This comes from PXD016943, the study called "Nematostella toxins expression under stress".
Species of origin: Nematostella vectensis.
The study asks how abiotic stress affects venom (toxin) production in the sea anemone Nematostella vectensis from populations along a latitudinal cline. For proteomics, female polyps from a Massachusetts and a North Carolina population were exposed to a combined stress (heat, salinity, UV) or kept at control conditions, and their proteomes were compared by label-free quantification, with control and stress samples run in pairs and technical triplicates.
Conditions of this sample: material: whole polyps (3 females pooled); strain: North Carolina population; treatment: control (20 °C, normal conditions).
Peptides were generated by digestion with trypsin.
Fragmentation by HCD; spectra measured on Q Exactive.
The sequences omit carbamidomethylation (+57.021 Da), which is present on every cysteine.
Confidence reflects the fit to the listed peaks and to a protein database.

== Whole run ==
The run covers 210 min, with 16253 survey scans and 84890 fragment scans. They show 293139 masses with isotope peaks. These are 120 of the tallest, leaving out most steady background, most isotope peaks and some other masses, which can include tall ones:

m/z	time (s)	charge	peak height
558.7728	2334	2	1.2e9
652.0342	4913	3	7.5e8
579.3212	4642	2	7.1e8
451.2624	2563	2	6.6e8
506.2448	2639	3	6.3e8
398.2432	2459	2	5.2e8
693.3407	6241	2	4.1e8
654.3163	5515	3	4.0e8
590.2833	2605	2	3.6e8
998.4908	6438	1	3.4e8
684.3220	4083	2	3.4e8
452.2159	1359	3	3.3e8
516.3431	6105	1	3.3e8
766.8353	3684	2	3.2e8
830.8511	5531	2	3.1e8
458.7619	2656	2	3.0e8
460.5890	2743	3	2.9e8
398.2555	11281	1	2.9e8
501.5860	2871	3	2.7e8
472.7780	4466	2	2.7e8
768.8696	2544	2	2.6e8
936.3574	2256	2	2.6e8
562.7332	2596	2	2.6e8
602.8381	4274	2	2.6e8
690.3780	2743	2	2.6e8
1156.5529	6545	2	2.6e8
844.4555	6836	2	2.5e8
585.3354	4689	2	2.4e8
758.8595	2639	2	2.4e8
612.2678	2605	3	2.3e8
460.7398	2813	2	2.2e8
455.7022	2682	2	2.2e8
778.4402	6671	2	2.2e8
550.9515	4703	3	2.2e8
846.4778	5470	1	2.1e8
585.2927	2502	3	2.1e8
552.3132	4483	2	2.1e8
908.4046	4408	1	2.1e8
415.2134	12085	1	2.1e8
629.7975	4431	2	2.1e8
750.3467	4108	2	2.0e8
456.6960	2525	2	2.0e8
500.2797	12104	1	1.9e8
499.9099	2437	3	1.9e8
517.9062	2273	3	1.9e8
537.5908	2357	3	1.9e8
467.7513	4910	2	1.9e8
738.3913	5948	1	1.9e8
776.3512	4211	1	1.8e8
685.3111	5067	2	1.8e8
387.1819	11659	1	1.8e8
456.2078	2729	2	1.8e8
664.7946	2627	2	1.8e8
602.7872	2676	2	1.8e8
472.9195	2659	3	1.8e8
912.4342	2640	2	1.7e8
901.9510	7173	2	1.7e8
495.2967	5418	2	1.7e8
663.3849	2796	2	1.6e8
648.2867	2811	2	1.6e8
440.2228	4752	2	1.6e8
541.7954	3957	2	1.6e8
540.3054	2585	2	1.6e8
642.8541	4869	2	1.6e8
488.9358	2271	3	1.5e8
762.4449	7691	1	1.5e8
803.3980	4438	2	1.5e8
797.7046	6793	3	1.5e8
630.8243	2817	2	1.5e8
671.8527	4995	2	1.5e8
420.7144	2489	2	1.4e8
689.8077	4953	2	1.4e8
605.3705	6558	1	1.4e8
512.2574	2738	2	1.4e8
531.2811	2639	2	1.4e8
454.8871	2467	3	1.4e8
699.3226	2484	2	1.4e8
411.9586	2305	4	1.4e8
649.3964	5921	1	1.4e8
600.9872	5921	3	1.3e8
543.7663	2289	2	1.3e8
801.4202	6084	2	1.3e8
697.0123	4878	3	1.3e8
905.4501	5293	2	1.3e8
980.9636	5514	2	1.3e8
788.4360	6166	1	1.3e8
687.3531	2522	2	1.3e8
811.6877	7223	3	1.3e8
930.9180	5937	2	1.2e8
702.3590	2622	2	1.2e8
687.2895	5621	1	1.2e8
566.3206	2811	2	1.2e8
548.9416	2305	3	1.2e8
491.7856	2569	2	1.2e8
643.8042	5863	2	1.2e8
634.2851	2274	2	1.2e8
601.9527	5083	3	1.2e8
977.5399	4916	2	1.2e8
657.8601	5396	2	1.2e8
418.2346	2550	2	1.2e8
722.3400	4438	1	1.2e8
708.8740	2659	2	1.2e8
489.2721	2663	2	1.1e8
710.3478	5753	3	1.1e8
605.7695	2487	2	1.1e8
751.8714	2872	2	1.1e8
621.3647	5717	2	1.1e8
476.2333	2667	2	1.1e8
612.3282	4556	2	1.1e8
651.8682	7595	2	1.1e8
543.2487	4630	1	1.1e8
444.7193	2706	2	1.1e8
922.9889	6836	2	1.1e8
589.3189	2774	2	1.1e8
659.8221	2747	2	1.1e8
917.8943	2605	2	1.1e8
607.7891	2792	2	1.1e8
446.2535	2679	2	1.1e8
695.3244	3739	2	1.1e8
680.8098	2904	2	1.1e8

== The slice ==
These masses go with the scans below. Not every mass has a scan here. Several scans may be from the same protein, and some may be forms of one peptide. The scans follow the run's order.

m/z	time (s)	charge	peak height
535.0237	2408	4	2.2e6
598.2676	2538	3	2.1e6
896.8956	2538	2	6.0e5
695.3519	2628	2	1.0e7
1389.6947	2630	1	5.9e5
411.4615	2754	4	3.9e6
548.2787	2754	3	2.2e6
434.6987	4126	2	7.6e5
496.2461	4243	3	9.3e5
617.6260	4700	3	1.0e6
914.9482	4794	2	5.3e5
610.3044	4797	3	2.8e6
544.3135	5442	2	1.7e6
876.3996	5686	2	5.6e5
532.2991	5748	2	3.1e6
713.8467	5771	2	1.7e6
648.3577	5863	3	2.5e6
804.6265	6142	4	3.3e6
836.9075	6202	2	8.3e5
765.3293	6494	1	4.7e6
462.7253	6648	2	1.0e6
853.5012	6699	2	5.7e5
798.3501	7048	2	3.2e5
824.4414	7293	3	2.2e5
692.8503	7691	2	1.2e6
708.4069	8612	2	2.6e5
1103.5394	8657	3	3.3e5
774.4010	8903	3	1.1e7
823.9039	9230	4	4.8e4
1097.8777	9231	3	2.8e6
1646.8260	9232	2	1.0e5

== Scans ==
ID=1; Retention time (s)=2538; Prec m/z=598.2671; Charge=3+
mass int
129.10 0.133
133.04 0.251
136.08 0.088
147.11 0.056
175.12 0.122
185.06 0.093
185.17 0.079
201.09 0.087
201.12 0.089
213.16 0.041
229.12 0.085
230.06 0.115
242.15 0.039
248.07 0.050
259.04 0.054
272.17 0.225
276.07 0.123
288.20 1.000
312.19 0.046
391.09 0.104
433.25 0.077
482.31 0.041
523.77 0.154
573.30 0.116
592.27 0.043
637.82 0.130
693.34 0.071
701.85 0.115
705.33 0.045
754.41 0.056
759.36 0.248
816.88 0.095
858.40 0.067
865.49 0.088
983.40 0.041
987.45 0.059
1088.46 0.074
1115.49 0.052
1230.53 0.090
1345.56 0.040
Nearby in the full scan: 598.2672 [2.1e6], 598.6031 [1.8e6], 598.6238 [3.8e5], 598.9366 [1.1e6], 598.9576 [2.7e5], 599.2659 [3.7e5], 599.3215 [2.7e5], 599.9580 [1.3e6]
Assignments: 175.12 is y1 | 288.20 is y2 | 523.77 is y8++ | 573.30 is y9++ | 637.82 is y10++ | 701.85 is y11++ | 816.88 is y13++ | 276.07 is b2 | 391.09 is b3 | 693.34 is y11-NH3++ | 133.04 is a1 | 248.07 is a2 | 592.27 is parent-H2O+++ | 201.12 is int VT | 229.12 is int EV
Best match: CDDQEVTQREEDIR (confidence 99%)

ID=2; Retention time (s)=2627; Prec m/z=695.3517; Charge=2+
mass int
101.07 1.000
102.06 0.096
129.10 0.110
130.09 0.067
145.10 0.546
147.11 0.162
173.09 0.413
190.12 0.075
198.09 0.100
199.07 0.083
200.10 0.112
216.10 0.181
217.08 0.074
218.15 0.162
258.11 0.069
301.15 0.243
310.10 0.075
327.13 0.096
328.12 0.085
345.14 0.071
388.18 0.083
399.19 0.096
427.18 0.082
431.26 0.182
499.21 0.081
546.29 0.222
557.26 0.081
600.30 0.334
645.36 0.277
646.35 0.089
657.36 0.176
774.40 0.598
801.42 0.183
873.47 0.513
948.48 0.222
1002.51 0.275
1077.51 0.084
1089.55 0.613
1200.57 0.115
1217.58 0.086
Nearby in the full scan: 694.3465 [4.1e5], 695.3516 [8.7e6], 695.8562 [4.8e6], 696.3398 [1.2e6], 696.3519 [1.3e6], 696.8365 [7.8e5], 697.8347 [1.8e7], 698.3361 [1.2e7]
Assignments: 147.11 is y1 | 218.15 is y2 | 431.26 is y4 | 546.29 is y5 | 645.36 is y6 | 774.40 is y7 | 873.47 is y8 | 1002.51 is y9 | 1089.55 is y10 | 173.09 is b2 | 301.15 is b3 | 388.18 is b4 | 129.10 is y1-H2O | 130.09 is y1-NH3 | 1200.57 is y11-NH3 | 600.30 is y11-H2O++ | 499.21 is b5-H2O | 145.10 is a2 | 198.09 is int QS-H2O | 199.07 is int SE-H2O | 200.10 is int AQ | 216.10 is int QS | 217.08 is int SE | 327.13 is int QSE-H2O | 345.14 is int QSE | 101.07 is immonium Q | 102.06 is immonium E
Best match: TAQSEVEVDNVAK (confidence 99%)

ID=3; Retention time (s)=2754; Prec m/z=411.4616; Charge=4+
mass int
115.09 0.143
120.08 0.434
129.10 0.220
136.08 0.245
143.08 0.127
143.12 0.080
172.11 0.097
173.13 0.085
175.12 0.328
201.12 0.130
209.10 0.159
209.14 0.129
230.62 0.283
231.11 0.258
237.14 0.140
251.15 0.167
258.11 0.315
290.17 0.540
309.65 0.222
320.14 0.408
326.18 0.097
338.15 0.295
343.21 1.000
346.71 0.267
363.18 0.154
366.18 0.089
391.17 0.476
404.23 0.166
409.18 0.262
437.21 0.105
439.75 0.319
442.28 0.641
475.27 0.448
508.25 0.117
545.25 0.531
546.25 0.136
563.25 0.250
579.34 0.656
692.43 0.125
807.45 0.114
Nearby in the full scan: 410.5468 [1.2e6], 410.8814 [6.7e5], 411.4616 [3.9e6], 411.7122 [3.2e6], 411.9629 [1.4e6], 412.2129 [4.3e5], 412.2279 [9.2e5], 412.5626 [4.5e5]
Assignments: 175.12 is y1 | 343.21 is y3 | 172.11 is y3++ | 442.28 is y4 | 579.34 is y5 | 290.17 is y5++ | 692.43 is y6 | 346.71 is y6++ | 807.45 is y7 | 404.23 is y7++ | 439.75 is y8++ | 475.27 is y9++ | 338.15 is b3 | 409.18 is b4 | 563.25 is b6 | 326.18 is y3-NH3 | 320.14 is b3-H2O | 391.17 is b4-H2O | 545.25 is b6-H2O | 115.09 is int AA-CO | 143.08 is int AA | 209.10 is int AH | 209.14 is int HV-CO | 237.14 is int HV | 251.15 is int IH | 258.11 is int AAD | 363.18 is int HAPG | 366.18 is int DIH | 437.21 is int ADIH
Best match: EAHAPGMAADIHVPAR (confidence 99%)

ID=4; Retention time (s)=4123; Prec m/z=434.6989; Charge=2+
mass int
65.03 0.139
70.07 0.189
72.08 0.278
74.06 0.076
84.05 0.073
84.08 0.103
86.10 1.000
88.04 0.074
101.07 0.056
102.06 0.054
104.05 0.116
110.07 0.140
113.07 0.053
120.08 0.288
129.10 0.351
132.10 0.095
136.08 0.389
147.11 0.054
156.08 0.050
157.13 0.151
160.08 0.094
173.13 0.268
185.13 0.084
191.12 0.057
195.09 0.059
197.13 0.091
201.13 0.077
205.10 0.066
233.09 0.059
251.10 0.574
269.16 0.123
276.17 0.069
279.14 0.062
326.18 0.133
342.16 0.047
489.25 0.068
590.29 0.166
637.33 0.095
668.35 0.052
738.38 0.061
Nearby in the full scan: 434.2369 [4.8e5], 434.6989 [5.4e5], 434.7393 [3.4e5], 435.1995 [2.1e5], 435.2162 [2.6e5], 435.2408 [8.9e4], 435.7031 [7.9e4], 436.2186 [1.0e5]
Assignments: 132.10 is y1 | 269.16 is y2 | 326.18 is y3 | 489.25 is y4 | 590.29 is y5 | 88.04 is a1 | 251.10 is a2 | 195.09 is int GH | 74.06 is immonium T | 86.10 is immonium L/I | 110.07 is immonium H | 136.08 is immonium Y
Best match: DYTYGHL (confidence 85%)

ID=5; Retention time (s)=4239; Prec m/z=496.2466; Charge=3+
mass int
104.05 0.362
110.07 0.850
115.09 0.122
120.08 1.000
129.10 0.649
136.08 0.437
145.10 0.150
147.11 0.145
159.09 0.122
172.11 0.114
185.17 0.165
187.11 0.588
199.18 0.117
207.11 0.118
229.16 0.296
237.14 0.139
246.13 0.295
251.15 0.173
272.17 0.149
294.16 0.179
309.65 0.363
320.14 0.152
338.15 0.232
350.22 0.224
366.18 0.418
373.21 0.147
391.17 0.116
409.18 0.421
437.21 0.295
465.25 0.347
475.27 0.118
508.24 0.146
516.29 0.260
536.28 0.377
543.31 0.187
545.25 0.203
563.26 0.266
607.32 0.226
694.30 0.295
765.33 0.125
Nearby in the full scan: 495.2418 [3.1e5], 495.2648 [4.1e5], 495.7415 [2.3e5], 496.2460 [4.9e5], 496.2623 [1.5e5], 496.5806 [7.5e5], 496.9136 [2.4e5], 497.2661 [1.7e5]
Relative to scan 3, the neutral mass is about 156.10 Da lighter. Recurring here: scan 3's b3, b4 and b6. Shifted by that mass: scan 3's y3 to 187.11 (y2 here).
Assignments: 187.11 is y2 | 338.15 is b3 | 409.18 is b4 | 563.26 is b6 | 694.30 is b7 | 765.33 is b8 | 320.14 is b3-H2O | 391.17 is b4-H2O | 545.25 is b6-H2O | 350.22 is int IHV | 366.18 is int DIH | 465.25 is int DIHV | 104.05 is immonium M | 110.07 is immonium H
Best match: EAHAPGMAADIHVPA (confidence 90%)

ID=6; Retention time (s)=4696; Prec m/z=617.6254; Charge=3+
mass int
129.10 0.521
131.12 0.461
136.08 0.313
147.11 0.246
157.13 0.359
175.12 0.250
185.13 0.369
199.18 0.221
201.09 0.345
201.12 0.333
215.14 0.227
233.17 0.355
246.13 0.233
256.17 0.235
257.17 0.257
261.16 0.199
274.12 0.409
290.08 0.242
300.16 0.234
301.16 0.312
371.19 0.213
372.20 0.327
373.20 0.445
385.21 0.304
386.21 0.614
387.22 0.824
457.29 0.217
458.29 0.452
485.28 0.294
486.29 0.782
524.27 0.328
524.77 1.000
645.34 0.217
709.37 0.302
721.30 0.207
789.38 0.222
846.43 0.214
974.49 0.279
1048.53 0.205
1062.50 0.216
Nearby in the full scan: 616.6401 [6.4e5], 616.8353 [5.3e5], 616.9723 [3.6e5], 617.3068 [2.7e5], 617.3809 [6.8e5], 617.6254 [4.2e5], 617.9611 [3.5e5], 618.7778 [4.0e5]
Assignments: 175.12 is y1 | 709.37 is y6 | 846.43 is y7 | 1062.50 is y9 | 274.12 is b2 | 789.38 is b6 | 246.13 is a2 | 136.08 is immonium Y
Best match: LCECLLDTHSNGIYR (confidence 75%)

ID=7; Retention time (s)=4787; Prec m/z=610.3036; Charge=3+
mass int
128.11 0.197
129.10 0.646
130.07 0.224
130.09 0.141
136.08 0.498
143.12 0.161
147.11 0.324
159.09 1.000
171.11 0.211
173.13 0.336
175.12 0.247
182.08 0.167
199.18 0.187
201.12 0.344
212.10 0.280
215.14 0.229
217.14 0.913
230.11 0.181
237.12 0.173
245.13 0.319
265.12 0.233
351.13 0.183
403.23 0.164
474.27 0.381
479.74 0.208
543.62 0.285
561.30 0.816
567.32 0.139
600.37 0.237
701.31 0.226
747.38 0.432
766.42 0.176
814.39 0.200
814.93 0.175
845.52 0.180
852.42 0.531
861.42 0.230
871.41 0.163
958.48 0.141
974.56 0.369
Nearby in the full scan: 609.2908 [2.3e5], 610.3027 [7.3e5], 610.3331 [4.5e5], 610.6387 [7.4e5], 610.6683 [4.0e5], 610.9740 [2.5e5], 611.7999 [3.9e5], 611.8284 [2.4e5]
Assignments: 175.12 is y1 | 403.23 is y3 | 474.27 is y4 | 561.30 is y5 | 747.38 is y6 | 861.42 is y7 | 958.48 is y8 | 479.74 is y8++ | 171.11 is b2 | 701.31 is b7 | 814.39 is b8 | 143.12 is a2 | 159.09 is immonium W
Best match: IGKDDDGLGPNWSAVER (confidence 99%)

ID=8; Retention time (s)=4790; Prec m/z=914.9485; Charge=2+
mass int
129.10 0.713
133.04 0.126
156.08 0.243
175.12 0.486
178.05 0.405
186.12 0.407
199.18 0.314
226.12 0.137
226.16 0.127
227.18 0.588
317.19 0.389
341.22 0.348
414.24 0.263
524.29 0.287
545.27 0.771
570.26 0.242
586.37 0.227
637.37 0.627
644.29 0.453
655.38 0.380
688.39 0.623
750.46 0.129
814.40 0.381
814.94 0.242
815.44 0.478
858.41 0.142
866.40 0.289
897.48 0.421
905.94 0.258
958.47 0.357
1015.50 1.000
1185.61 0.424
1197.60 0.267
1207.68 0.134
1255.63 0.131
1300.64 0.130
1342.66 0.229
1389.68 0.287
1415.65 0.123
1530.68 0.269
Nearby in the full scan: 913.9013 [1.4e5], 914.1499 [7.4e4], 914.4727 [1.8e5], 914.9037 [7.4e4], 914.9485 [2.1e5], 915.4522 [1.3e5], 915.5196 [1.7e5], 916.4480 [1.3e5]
Same neutral mass as scan 7, at another charge and at about the same time. Shared peaks include that scan's b8, y1 and y8.
Assignments: 175.12 is y1 | 958.47 is y8 | 1015.50 is y9 | 1185.61 is y11 | 1300.64 is y12 | 1415.65 is y13 | 1530.68 is y14 | 858.41 is y16++ | 414.24 is b4 | 644.29 is b6 | 814.40 is b8 | 905.94 is parent-H2O++
Best match: IGKDDDGLGPNWSAVER (confidence 99%)
Likely also present: LLVCSGPGNNGGDGLVAAR [z=2] - 227.18 is b2 | 317.19 is y3 | 586.37 is y6 | 815.44 is y9 | 1197.60 is y13

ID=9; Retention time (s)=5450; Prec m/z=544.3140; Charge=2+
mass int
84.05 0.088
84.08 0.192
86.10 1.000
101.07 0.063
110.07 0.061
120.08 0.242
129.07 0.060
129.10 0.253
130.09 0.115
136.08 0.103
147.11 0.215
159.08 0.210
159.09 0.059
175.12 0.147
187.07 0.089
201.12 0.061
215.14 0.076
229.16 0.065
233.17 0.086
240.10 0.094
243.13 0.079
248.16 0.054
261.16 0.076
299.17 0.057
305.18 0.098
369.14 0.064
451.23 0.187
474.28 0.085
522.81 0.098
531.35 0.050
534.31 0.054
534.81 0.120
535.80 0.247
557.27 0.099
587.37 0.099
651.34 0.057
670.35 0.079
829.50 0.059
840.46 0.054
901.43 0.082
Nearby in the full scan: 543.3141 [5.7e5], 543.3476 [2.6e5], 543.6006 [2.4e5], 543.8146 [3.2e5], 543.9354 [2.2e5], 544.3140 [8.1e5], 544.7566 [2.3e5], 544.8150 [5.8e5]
Assignments: 147.11 is y1 | 248.16 is y2 | 840.46 is b9 | 129.10 is y1-H2O | 130.09 is y1-NH3 | 535.80 is parent-NH3++ | 84.08 is immonium K-NH3 | 86.10 is immonium L/I
Best match: KATGPASINTK (confidence 55%)

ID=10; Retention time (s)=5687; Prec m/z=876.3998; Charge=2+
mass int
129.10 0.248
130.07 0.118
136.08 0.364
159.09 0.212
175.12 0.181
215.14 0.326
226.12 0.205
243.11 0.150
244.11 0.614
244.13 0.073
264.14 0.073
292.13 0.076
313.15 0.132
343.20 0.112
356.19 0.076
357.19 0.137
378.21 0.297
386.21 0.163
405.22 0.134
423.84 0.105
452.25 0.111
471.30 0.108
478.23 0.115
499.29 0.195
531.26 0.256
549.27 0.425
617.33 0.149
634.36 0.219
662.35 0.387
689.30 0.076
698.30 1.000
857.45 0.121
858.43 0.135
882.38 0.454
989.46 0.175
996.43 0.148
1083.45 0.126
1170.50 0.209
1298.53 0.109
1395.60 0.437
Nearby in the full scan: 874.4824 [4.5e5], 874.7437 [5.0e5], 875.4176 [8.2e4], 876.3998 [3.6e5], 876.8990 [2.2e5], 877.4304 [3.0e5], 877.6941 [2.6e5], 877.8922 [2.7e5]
Assignments: 175.12 is y1 | 882.38 is y7 | 996.43 is y8 | 1083.45 is y9 | 1170.50 is y10 | 1298.53 is y12 | 1395.60 is y13 | 698.30 is y13++ | 244.11 is b2 | 357.19 is b3 | 689.30 is y13-H2O++ | 226.12 is int PGA | 313.15 is int PGAS | 159.09 is immonium W
Best match: WGLPGASSNPCSDTFR (confidence 99%)

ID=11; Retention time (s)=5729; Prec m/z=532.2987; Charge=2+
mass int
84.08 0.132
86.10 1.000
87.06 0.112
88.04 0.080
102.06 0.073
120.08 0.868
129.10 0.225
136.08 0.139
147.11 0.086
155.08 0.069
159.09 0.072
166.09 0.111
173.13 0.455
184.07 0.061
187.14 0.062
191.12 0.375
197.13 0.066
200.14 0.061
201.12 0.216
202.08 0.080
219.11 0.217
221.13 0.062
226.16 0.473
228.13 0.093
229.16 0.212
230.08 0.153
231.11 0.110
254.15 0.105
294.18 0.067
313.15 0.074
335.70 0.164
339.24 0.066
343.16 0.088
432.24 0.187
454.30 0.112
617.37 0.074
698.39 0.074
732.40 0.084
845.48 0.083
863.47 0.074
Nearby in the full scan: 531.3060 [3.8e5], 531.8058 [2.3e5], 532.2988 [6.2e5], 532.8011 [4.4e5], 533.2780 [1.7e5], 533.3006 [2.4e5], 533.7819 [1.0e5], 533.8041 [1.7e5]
Assignments: none made
Best match: none found

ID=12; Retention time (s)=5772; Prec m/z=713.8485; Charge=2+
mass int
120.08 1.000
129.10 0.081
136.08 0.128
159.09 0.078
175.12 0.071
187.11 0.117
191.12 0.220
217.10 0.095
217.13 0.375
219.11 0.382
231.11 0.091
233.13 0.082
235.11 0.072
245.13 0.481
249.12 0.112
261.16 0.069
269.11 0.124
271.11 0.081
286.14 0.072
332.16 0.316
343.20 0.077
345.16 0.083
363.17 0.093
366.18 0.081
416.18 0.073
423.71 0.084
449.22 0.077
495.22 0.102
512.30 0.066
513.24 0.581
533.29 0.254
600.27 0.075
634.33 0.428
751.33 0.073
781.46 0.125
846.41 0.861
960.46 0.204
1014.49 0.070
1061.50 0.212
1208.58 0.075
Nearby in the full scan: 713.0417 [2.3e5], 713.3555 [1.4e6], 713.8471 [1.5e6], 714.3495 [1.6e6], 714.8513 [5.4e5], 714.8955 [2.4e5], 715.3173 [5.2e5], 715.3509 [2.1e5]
Assignments: 175.12 is y1 | 533.29 is y4 | 634.33 is y5 | 846.41 is y7 | 423.71 is y7++ | 960.46 is y8 | 1061.50 is y9 | 1208.58 is y10 | 219.11 is b2 | 366.18 is b3 | 449.22 is b4-H2O | 191.12 is a2 | 217.13 is int PF-CO | 231.11 is int FT-H2O | 245.13 is int PF | 249.12 is int FT | 345.16 is int FTN-H2O | 363.17 is int FTN | 120.08 is immonium F
Best match: FAFTNPDTPFNR (confidence 99%)

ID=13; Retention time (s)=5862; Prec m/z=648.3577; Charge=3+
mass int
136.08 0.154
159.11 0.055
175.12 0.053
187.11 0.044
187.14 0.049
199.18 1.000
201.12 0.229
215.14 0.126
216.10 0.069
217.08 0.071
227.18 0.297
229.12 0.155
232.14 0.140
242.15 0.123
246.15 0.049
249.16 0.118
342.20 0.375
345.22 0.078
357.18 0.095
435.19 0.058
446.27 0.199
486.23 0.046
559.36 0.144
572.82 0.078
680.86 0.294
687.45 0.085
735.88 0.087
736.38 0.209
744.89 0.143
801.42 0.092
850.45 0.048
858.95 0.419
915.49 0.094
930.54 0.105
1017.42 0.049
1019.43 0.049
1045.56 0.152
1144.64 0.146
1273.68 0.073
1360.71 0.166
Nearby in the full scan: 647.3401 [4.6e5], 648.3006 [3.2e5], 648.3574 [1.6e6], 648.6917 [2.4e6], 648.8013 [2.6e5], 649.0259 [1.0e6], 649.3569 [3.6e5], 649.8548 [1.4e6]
Assignments: 175.12 is y1 | 232.14 is y2 | 345.22 is y3 | 446.27 is y4 | 559.36 is y5 | 687.45 is y6 | 930.54 is y8 | 1045.56 is y9 | 1144.64 is y10 | 572.82 is y10++ | 1273.68 is y11 | 1360.71 is y12 | 680.86 is y12++ | 744.89 is y13++ | 801.42 is y14++ | 858.95 is y15++ | 915.49 is y16++ | 227.18 is b2 | 342.20 is b3 | 735.88 is y13-H2O++ | 736.38 is y13-NH3++ | 199.18 is a2 | 187.14 is int LT-CO | 201.12 is int ID-CO | 215.14 is int LT | 216.10 is int QS | 217.08 is int SE | 229.12 is int ID | 242.15 is int LQ | 357.18 is int DLQ
Best match: IIDLQSEVDNEKLTLGR (confidence 99%)

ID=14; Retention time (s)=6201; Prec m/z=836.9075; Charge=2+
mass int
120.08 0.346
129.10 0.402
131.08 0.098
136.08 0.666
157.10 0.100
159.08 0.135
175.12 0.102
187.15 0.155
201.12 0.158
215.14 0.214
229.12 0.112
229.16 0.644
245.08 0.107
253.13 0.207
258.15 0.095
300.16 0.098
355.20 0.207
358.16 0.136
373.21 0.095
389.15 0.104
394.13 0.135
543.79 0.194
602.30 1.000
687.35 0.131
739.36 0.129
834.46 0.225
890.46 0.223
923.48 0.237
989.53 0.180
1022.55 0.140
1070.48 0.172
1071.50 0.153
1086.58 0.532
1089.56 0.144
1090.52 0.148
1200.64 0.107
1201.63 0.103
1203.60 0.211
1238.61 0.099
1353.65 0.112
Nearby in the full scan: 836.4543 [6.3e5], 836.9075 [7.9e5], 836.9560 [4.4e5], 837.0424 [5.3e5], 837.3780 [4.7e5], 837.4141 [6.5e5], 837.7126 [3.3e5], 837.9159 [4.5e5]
Assignments: 602.30 is y5 | 739.36 is y6 | 923.48 is y8 | 1022.55 is y9 | 1238.61 is y11 | 1353.65 is y12 | 157.10 is b2 | 129.10 is a2 | 394.13 is int YDD | 120.08 is immonium F | 136.08 is immonium Y
Best match: GVYDDTVALHPPQNF (confidence 99%)

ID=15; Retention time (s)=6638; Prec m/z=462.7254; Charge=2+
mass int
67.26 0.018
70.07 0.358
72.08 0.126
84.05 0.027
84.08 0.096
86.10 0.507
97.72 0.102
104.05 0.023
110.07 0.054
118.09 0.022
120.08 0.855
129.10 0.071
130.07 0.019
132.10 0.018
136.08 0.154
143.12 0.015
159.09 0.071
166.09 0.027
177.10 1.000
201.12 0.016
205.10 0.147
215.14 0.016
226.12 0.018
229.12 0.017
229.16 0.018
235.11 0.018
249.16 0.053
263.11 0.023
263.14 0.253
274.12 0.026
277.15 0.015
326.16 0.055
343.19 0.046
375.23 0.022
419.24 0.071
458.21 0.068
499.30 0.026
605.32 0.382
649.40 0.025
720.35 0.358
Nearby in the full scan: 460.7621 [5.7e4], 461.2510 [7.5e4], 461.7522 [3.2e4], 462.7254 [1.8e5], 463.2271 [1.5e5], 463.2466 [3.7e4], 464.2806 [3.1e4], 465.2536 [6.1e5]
Assignments: 166.09 is y1 | 263.14 is y2 | 419.24 is y3 | 605.32 is y4 | 720.35 is y5 | 205.10 is b2 | 177.10 is a2 | 343.19 is int WR | 458.21 is int DWR | 70.07 is immonium P | 120.08 is immonium F | 159.09 is immonium W
Best match: GFDWRPF (confidence 98%)

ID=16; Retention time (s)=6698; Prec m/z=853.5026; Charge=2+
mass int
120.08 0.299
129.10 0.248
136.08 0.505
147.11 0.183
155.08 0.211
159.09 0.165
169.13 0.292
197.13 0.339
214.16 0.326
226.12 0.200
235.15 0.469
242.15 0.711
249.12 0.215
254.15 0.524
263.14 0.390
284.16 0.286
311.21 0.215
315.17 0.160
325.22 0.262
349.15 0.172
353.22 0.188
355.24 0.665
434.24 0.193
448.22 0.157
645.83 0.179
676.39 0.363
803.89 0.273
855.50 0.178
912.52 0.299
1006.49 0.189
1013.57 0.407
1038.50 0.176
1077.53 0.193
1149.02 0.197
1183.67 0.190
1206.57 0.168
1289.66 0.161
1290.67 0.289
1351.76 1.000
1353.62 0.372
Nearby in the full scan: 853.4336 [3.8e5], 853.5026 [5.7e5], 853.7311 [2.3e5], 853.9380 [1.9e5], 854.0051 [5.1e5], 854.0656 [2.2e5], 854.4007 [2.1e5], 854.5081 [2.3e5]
Assignments: 147.11 is y1 | 855.50 is y8 | 912.52 is y9 | 1013.57 is y10 | 1183.67 is y12 | 1351.76 is y14 | 676.39 is y14++ | 242.15 is b2 | 355.24 is b3 | 129.10 is y1-H2O | 214.16 is a2 | 226.12 is int PAG
Best match: QLLPAGITGPALNEALK (confidence 90%)

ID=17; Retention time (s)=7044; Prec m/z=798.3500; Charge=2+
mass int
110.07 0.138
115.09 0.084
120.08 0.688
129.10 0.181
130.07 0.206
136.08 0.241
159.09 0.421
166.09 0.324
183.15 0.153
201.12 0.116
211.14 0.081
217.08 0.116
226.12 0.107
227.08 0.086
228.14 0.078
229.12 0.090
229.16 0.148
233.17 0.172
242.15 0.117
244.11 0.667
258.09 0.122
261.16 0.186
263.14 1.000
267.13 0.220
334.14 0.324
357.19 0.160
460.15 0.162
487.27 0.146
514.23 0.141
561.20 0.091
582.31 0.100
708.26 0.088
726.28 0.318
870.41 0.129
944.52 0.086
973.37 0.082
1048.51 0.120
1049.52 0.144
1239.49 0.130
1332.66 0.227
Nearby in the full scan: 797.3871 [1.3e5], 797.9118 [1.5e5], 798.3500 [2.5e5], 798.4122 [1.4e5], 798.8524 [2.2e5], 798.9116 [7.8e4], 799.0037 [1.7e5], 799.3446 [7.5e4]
Compared with scan 10, this peptide measures about 156.10 Da lighter. The peaks in common include scan 10's b2 and b3. Moved by the same mass: that scan's y7 to 726.28 (y6 here), y13 to 1239.49 (y12 here).
Assignments: 166.09 is y1 | 267.13 is y2 | 726.28 is y6 | 1239.49 is y12 | 244.11 is b2 | 357.19 is b3 | 582.31 is b6 | 870.41 is b9 | 708.26 is y6-H2O | 226.12 is int PGA | 460.15 is int PCSD | 514.23 is int PGASSN | 561.20 is int PCSDT | 120.08 is immonium F | 159.09 is immonium W
Best match: WGLPGASSNPCSDTF (confidence 90%)

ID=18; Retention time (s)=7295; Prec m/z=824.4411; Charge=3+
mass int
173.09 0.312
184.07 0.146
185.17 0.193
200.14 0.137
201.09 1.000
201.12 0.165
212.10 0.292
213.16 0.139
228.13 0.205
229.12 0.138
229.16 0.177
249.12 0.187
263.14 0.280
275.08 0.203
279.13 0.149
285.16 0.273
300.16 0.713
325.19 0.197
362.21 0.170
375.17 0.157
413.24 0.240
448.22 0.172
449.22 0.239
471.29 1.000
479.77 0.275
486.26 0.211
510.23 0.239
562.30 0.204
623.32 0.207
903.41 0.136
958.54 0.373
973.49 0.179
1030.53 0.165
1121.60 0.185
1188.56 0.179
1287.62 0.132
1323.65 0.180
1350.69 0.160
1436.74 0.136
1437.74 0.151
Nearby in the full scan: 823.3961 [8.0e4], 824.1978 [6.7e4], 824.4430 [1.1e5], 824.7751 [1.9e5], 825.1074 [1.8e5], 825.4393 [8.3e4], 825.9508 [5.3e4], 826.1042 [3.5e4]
Assignments: 471.29 is y4 | 958.54 is y8 | 479.77 is y8++ | 1121.60 is y9 | 1323.65 is y11 | 1436.74 is y12 | 973.49 is y17++ | 201.09 is b2 | 300.16 is b3 | 413.24 is b4 | 1350.69 is b13 | 173.09 is a2 | 185.17 is int VL-CO | 200.14 is int NL-CO | 201.12 is int LS | 212.10 is int PN | 213.16 is int VL | 228.13 is int NL | 229.12 is int EV | 325.19 is int LPN | 375.17 is int YPN | 1437.74 is y12 isotope
Best match: AEVLLGDSHILSDYPNYLPNLK (confidence 90%)

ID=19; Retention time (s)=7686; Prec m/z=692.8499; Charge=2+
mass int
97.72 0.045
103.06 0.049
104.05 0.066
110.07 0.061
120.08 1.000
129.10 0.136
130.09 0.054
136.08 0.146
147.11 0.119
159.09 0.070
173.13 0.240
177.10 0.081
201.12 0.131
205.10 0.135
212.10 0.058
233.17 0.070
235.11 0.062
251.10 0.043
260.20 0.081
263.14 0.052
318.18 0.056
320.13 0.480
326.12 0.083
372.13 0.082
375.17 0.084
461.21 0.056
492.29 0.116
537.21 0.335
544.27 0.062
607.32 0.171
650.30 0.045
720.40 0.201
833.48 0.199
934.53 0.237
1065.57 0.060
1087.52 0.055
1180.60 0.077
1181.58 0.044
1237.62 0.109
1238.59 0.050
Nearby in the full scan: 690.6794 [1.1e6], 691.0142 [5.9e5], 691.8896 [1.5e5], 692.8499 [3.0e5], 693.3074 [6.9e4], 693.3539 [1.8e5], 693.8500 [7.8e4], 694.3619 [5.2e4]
Assignments: 147.11 is y1 | 260.20 is y2 | 492.29 is y4 | 607.32 is y5 | 720.40 is y6 | 833.48 is y7 | 934.53 is y8 | 1065.57 is y9 | 1180.60 is y10 | 1237.62 is y11 | 205.10 is b2 | 320.13 is b3 | 1238.59 is b11 | 129.10 is y1-H2O | 130.09 is y1-NH3 | 177.10 is a2 | 461.21 is int DMTL | 104.05 is immonium M | 120.08 is immonium F
Best match: FGDMTLIDTMLK (confidence 99%)

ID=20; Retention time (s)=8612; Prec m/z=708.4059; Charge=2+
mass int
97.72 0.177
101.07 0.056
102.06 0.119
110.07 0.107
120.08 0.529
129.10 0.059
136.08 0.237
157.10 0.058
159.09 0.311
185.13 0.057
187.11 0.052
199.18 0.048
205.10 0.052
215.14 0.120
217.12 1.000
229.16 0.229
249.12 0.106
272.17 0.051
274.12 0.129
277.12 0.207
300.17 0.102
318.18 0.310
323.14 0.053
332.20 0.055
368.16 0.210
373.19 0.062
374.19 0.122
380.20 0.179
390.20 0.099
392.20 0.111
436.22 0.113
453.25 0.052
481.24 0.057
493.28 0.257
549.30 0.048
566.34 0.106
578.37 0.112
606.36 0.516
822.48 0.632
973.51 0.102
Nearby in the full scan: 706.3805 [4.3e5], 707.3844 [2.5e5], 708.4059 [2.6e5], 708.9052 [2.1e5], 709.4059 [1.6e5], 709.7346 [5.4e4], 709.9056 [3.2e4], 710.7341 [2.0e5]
Assignments: 217.12 is y2 | 822.48 is y8 | 368.16 is b3 | 481.24 is b4 | 973.51 is b9 | 102.06 is y1-H2O | 453.25 is a4 | 205.10 is int GF | 318.18 is int GFL | 380.20 is int PPGQ | 493.28 is int PPGQI | 606.36 is int PPGQIL | 101.07 is immonium Q | 120.08 is immonium F | 136.08 is immonium Y
Best match: YGFLLPPGQILPT (confidence 75%)

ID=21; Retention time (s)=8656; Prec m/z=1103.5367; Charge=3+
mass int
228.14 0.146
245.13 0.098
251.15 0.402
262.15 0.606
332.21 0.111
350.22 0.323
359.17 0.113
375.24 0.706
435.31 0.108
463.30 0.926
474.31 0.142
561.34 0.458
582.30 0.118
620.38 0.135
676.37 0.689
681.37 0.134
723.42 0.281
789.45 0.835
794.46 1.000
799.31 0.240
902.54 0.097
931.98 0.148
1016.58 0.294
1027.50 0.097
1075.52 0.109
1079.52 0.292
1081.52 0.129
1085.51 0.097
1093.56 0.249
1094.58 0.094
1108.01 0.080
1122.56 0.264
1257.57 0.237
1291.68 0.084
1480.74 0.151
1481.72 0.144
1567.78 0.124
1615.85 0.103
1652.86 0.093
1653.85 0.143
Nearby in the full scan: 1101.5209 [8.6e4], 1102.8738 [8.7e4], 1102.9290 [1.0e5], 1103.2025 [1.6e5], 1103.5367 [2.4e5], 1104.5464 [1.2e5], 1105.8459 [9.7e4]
Assignments: 262.15 is y2 | 375.24 is y3 | 474.31 is y4 | 561.34 is y5 | 676.37 is y6 | 789.45 is y7 | 902.54 is y8 | 1016.58 is y9 | 582.30 is y10++ | 1480.74 is y13 | 1567.78 is y14 | 251.15 is b2 | 350.22 is b3 | 463.30 is b4 | 723.42 is b6 | 794.46 is b7 | 1093.56 is b10 | 1291.68 is b12 | 245.13 is y2-NH3 | 332.21 is b3-H2O | 435.31 is a4 | 228.14 is int NI
Best match: HLVLPYAPDSPTGEDFSTDTM[Oxidation]NIIDSVLSR selected as M+2 (confidence 75%); alternatively HLVLPYAPDSPTGEDFSTDTM[Oxidation]N[Deamidated]IIDSVLSR selected as M+1 (confidence 25%)

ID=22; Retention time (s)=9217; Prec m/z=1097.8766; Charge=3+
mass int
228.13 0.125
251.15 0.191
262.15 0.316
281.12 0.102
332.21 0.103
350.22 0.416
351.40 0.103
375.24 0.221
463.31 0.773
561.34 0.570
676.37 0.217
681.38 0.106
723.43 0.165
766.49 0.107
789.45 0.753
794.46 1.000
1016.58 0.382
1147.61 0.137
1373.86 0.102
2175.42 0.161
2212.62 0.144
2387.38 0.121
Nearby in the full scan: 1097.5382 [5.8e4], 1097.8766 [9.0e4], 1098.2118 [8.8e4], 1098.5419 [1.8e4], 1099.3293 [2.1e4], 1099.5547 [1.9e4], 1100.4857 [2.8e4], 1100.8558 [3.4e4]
Assignments: 262.15 is y2 | 375.24 is y3 | 561.34 is y5 | 676.37 is y6 | 789.45 is y7 | 1016.58 is y9 | 1147.61 is y10 | 251.15 is b2 | 350.22 is b3 | 463.31 is b4 | 723.43 is b6 | 794.46 is b7 | 332.21 is b3-H2O | 228.13 is int NI
Best match: HLVLPYAPDSPTGEDFSTDTMNIIDSVLSR selected as M+1 (confidence 90%)

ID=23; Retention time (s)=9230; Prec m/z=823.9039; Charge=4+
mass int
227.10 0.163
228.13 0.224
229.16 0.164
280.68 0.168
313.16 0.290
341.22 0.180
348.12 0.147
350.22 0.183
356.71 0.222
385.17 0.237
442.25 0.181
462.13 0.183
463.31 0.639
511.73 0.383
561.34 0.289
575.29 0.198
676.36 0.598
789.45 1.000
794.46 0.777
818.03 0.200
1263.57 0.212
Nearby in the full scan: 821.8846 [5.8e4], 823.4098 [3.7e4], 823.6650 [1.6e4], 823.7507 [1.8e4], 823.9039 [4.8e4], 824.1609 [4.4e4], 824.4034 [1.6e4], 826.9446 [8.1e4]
Assignments: 561.34 is y5 | 676.36 is y6 | 789.45 is y7 | 350.22 is b3 | 463.31 is b4 | 280.68 is b5++ | 794.46 is b7 | 348.12 is int DTM | 385.17 is int PTGE
Best match: HLVLPYAPDSPTGEDFSTDTMN[Deamidated]IIDSVLSR selected as M+1 (confidence 50%); alternatively HLVLPYAPDSPTGEDFSTDTMNIIDSVLSR selected as M+2 (confidence 10%)

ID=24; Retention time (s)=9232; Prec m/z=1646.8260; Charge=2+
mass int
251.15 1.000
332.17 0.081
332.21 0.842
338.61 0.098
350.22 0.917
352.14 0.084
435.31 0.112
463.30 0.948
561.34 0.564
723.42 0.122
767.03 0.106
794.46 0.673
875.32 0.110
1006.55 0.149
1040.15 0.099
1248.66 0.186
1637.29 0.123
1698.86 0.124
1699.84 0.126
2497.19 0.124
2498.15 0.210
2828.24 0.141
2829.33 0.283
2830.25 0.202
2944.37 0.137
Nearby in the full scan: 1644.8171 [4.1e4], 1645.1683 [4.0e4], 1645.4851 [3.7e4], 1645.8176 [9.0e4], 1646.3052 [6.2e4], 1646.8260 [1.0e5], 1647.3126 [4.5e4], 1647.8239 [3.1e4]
Assignments: 561.34 is y5 | 1248.66 is y11 | 1698.86 is y15 | 251.15 is b2 | 350.22 is b3 | 463.30 is b4 | 723.42 is b6 | 794.46 is b7 | 1006.55 is b9 | 332.21 is b3-H2O | 435.31 is a4 | 1637.29 is parent-NH3++
Best match: HLVLPYAPDSPTGEDFSTDTMNIIDSVLSR selected as M+2 (confidence 90%)

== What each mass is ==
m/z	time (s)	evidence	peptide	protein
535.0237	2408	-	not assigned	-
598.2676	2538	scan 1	CDDQEVTQREEDIR	Nicotinamide N-methyltransferase (A7SAG4)
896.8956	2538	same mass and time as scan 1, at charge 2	CDDQEVTQREEDIR	Nicotinamide N-methyltransferase (A7SAG4)
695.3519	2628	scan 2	TAQSEVEVDNVAK	Peptidase M14 domain-containing protein (A7RYY0)
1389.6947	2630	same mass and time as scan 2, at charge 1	TAQSEVEVDNVAK	Peptidase M14 domain-containing protein (A7RYY0)
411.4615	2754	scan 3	EAHAPGMAADIHVPAR	Peptidase M14 domain-containing protein (A7RYY0)
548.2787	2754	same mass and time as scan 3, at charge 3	EAHAPGMAADIHVPAR	Peptidase M14 domain-containing protein (A7RYY0)
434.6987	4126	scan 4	DYTYGHL	Peptidase M14 domain-containing protein (A7RYY0)
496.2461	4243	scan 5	EAHAPGMAADIHVPA	Peptidase M14 domain-containing protein (A7RYY0)
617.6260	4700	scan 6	LCECLLDTHSNGIYR (uncertain)	Uncharacterized protein (A7SH96), if the peptide is right
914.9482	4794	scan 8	IGKDDDGLGPNWSAVER	Uncharacterized protein (A7SH96)
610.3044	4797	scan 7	IGKDDDGLGPNWSAVER	Uncharacterized protein (A7SH96)
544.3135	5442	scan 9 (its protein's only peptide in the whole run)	KATGPASINTK (uncertain)	hox6, if the peptide is right (rests on one peptide)
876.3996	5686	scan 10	WGLPGASSNPCSDTFR	Peptidase M14 domain-containing protein (A7RYY0)
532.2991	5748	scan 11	not assigned	-
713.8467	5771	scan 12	FAFTNPDTPFNR	Nicotinamide N-methyltransferase (A7SAG4)
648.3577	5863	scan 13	IIDLQSEVDNEKLTLGR	Peptidase M14 domain-containing protein (A7RYY0)
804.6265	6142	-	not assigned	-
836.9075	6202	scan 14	GVYDDTVALHPPQNF	Uncharacterized protein (A7SH96)
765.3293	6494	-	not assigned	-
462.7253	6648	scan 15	GFDWRPF	Nicotinamide N-methyltransferase (A7SAG4)
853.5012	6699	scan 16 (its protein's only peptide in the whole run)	QLLPAGITGPALNEALK	Uncharacterized protein (A7SU74) (rests on one peptide)
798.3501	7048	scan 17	WGLPGASSNPCSDTF	Peptidase M14 domain-containing protein (A7RYY0)
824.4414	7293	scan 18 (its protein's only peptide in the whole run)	AEVLLGDSHILSDYPNYLPNLK	D-isomer specific 2-hydroxyacid dehydrogenase NAD-binding domain-containing protein (A7S1G9) (rests on one peptide)
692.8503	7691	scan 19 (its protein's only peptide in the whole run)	FGDMTLIDTMLK	Acetyl-CoA acetyltransferase, cytosolic (A7SD67) (rests on one peptide)
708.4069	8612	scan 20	YGFLLPPGQILPT (uncertain)	Peptidase M14 domain-containing protein (A7RYY0), if the peptide is right
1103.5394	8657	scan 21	HLVLPYAPDSPTGEDFSTDTM[Oxidation]NIIDSVLSR selected as M+2 (uncertain)	Uncharacterized protein (A7SH96)
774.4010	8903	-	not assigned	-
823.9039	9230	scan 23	HLVLPYAPDSPTGEDFSTDTMN[Deamidated]IIDSVLSR selected as M+1 (only a guess)	Uncharacterized protein (A7SH96), if the peptide is right
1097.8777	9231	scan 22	HLVLPYAPDSPTGEDFSTDTMNIIDSVLSR selected as M+1	Uncharacterized protein (A7SH96)
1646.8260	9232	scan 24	HLVLPYAPDSPTGEDFSTDTMNIIDSVLSR selected as M+2	Uncharacterized protein (A7SH96)

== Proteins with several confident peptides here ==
- Scans 1, 12 and 15: 3 peptides of Nicotinamide N-methyltransferase (NEMVEDRAFT_v1g209258, A7SAG4). These scans cover residues 23-34, 102-108 and 120-133 of its 279 residues.
- Scans 2, 3, 4, 5, 10, 13 and 17: 7 peptides of Peptidase M14 domain-containing protein (NEMVEDRAFT_v1g98336, A7RYY0). These scans cover residues 35-50, 70-86, 239-254, 257-269 and 345-351 of its 396 residues. Scan 20 may belong here too.
- Scans 7, 8, 14, 21, 22 and 24: 3 peptides of Uncharacterized protein (NEMVEDRAFT_v1g245263, A7SH96). These scans cover residues 425-471 and 487-501 of its 728 residues. Scans 6 and 23 may belong here too.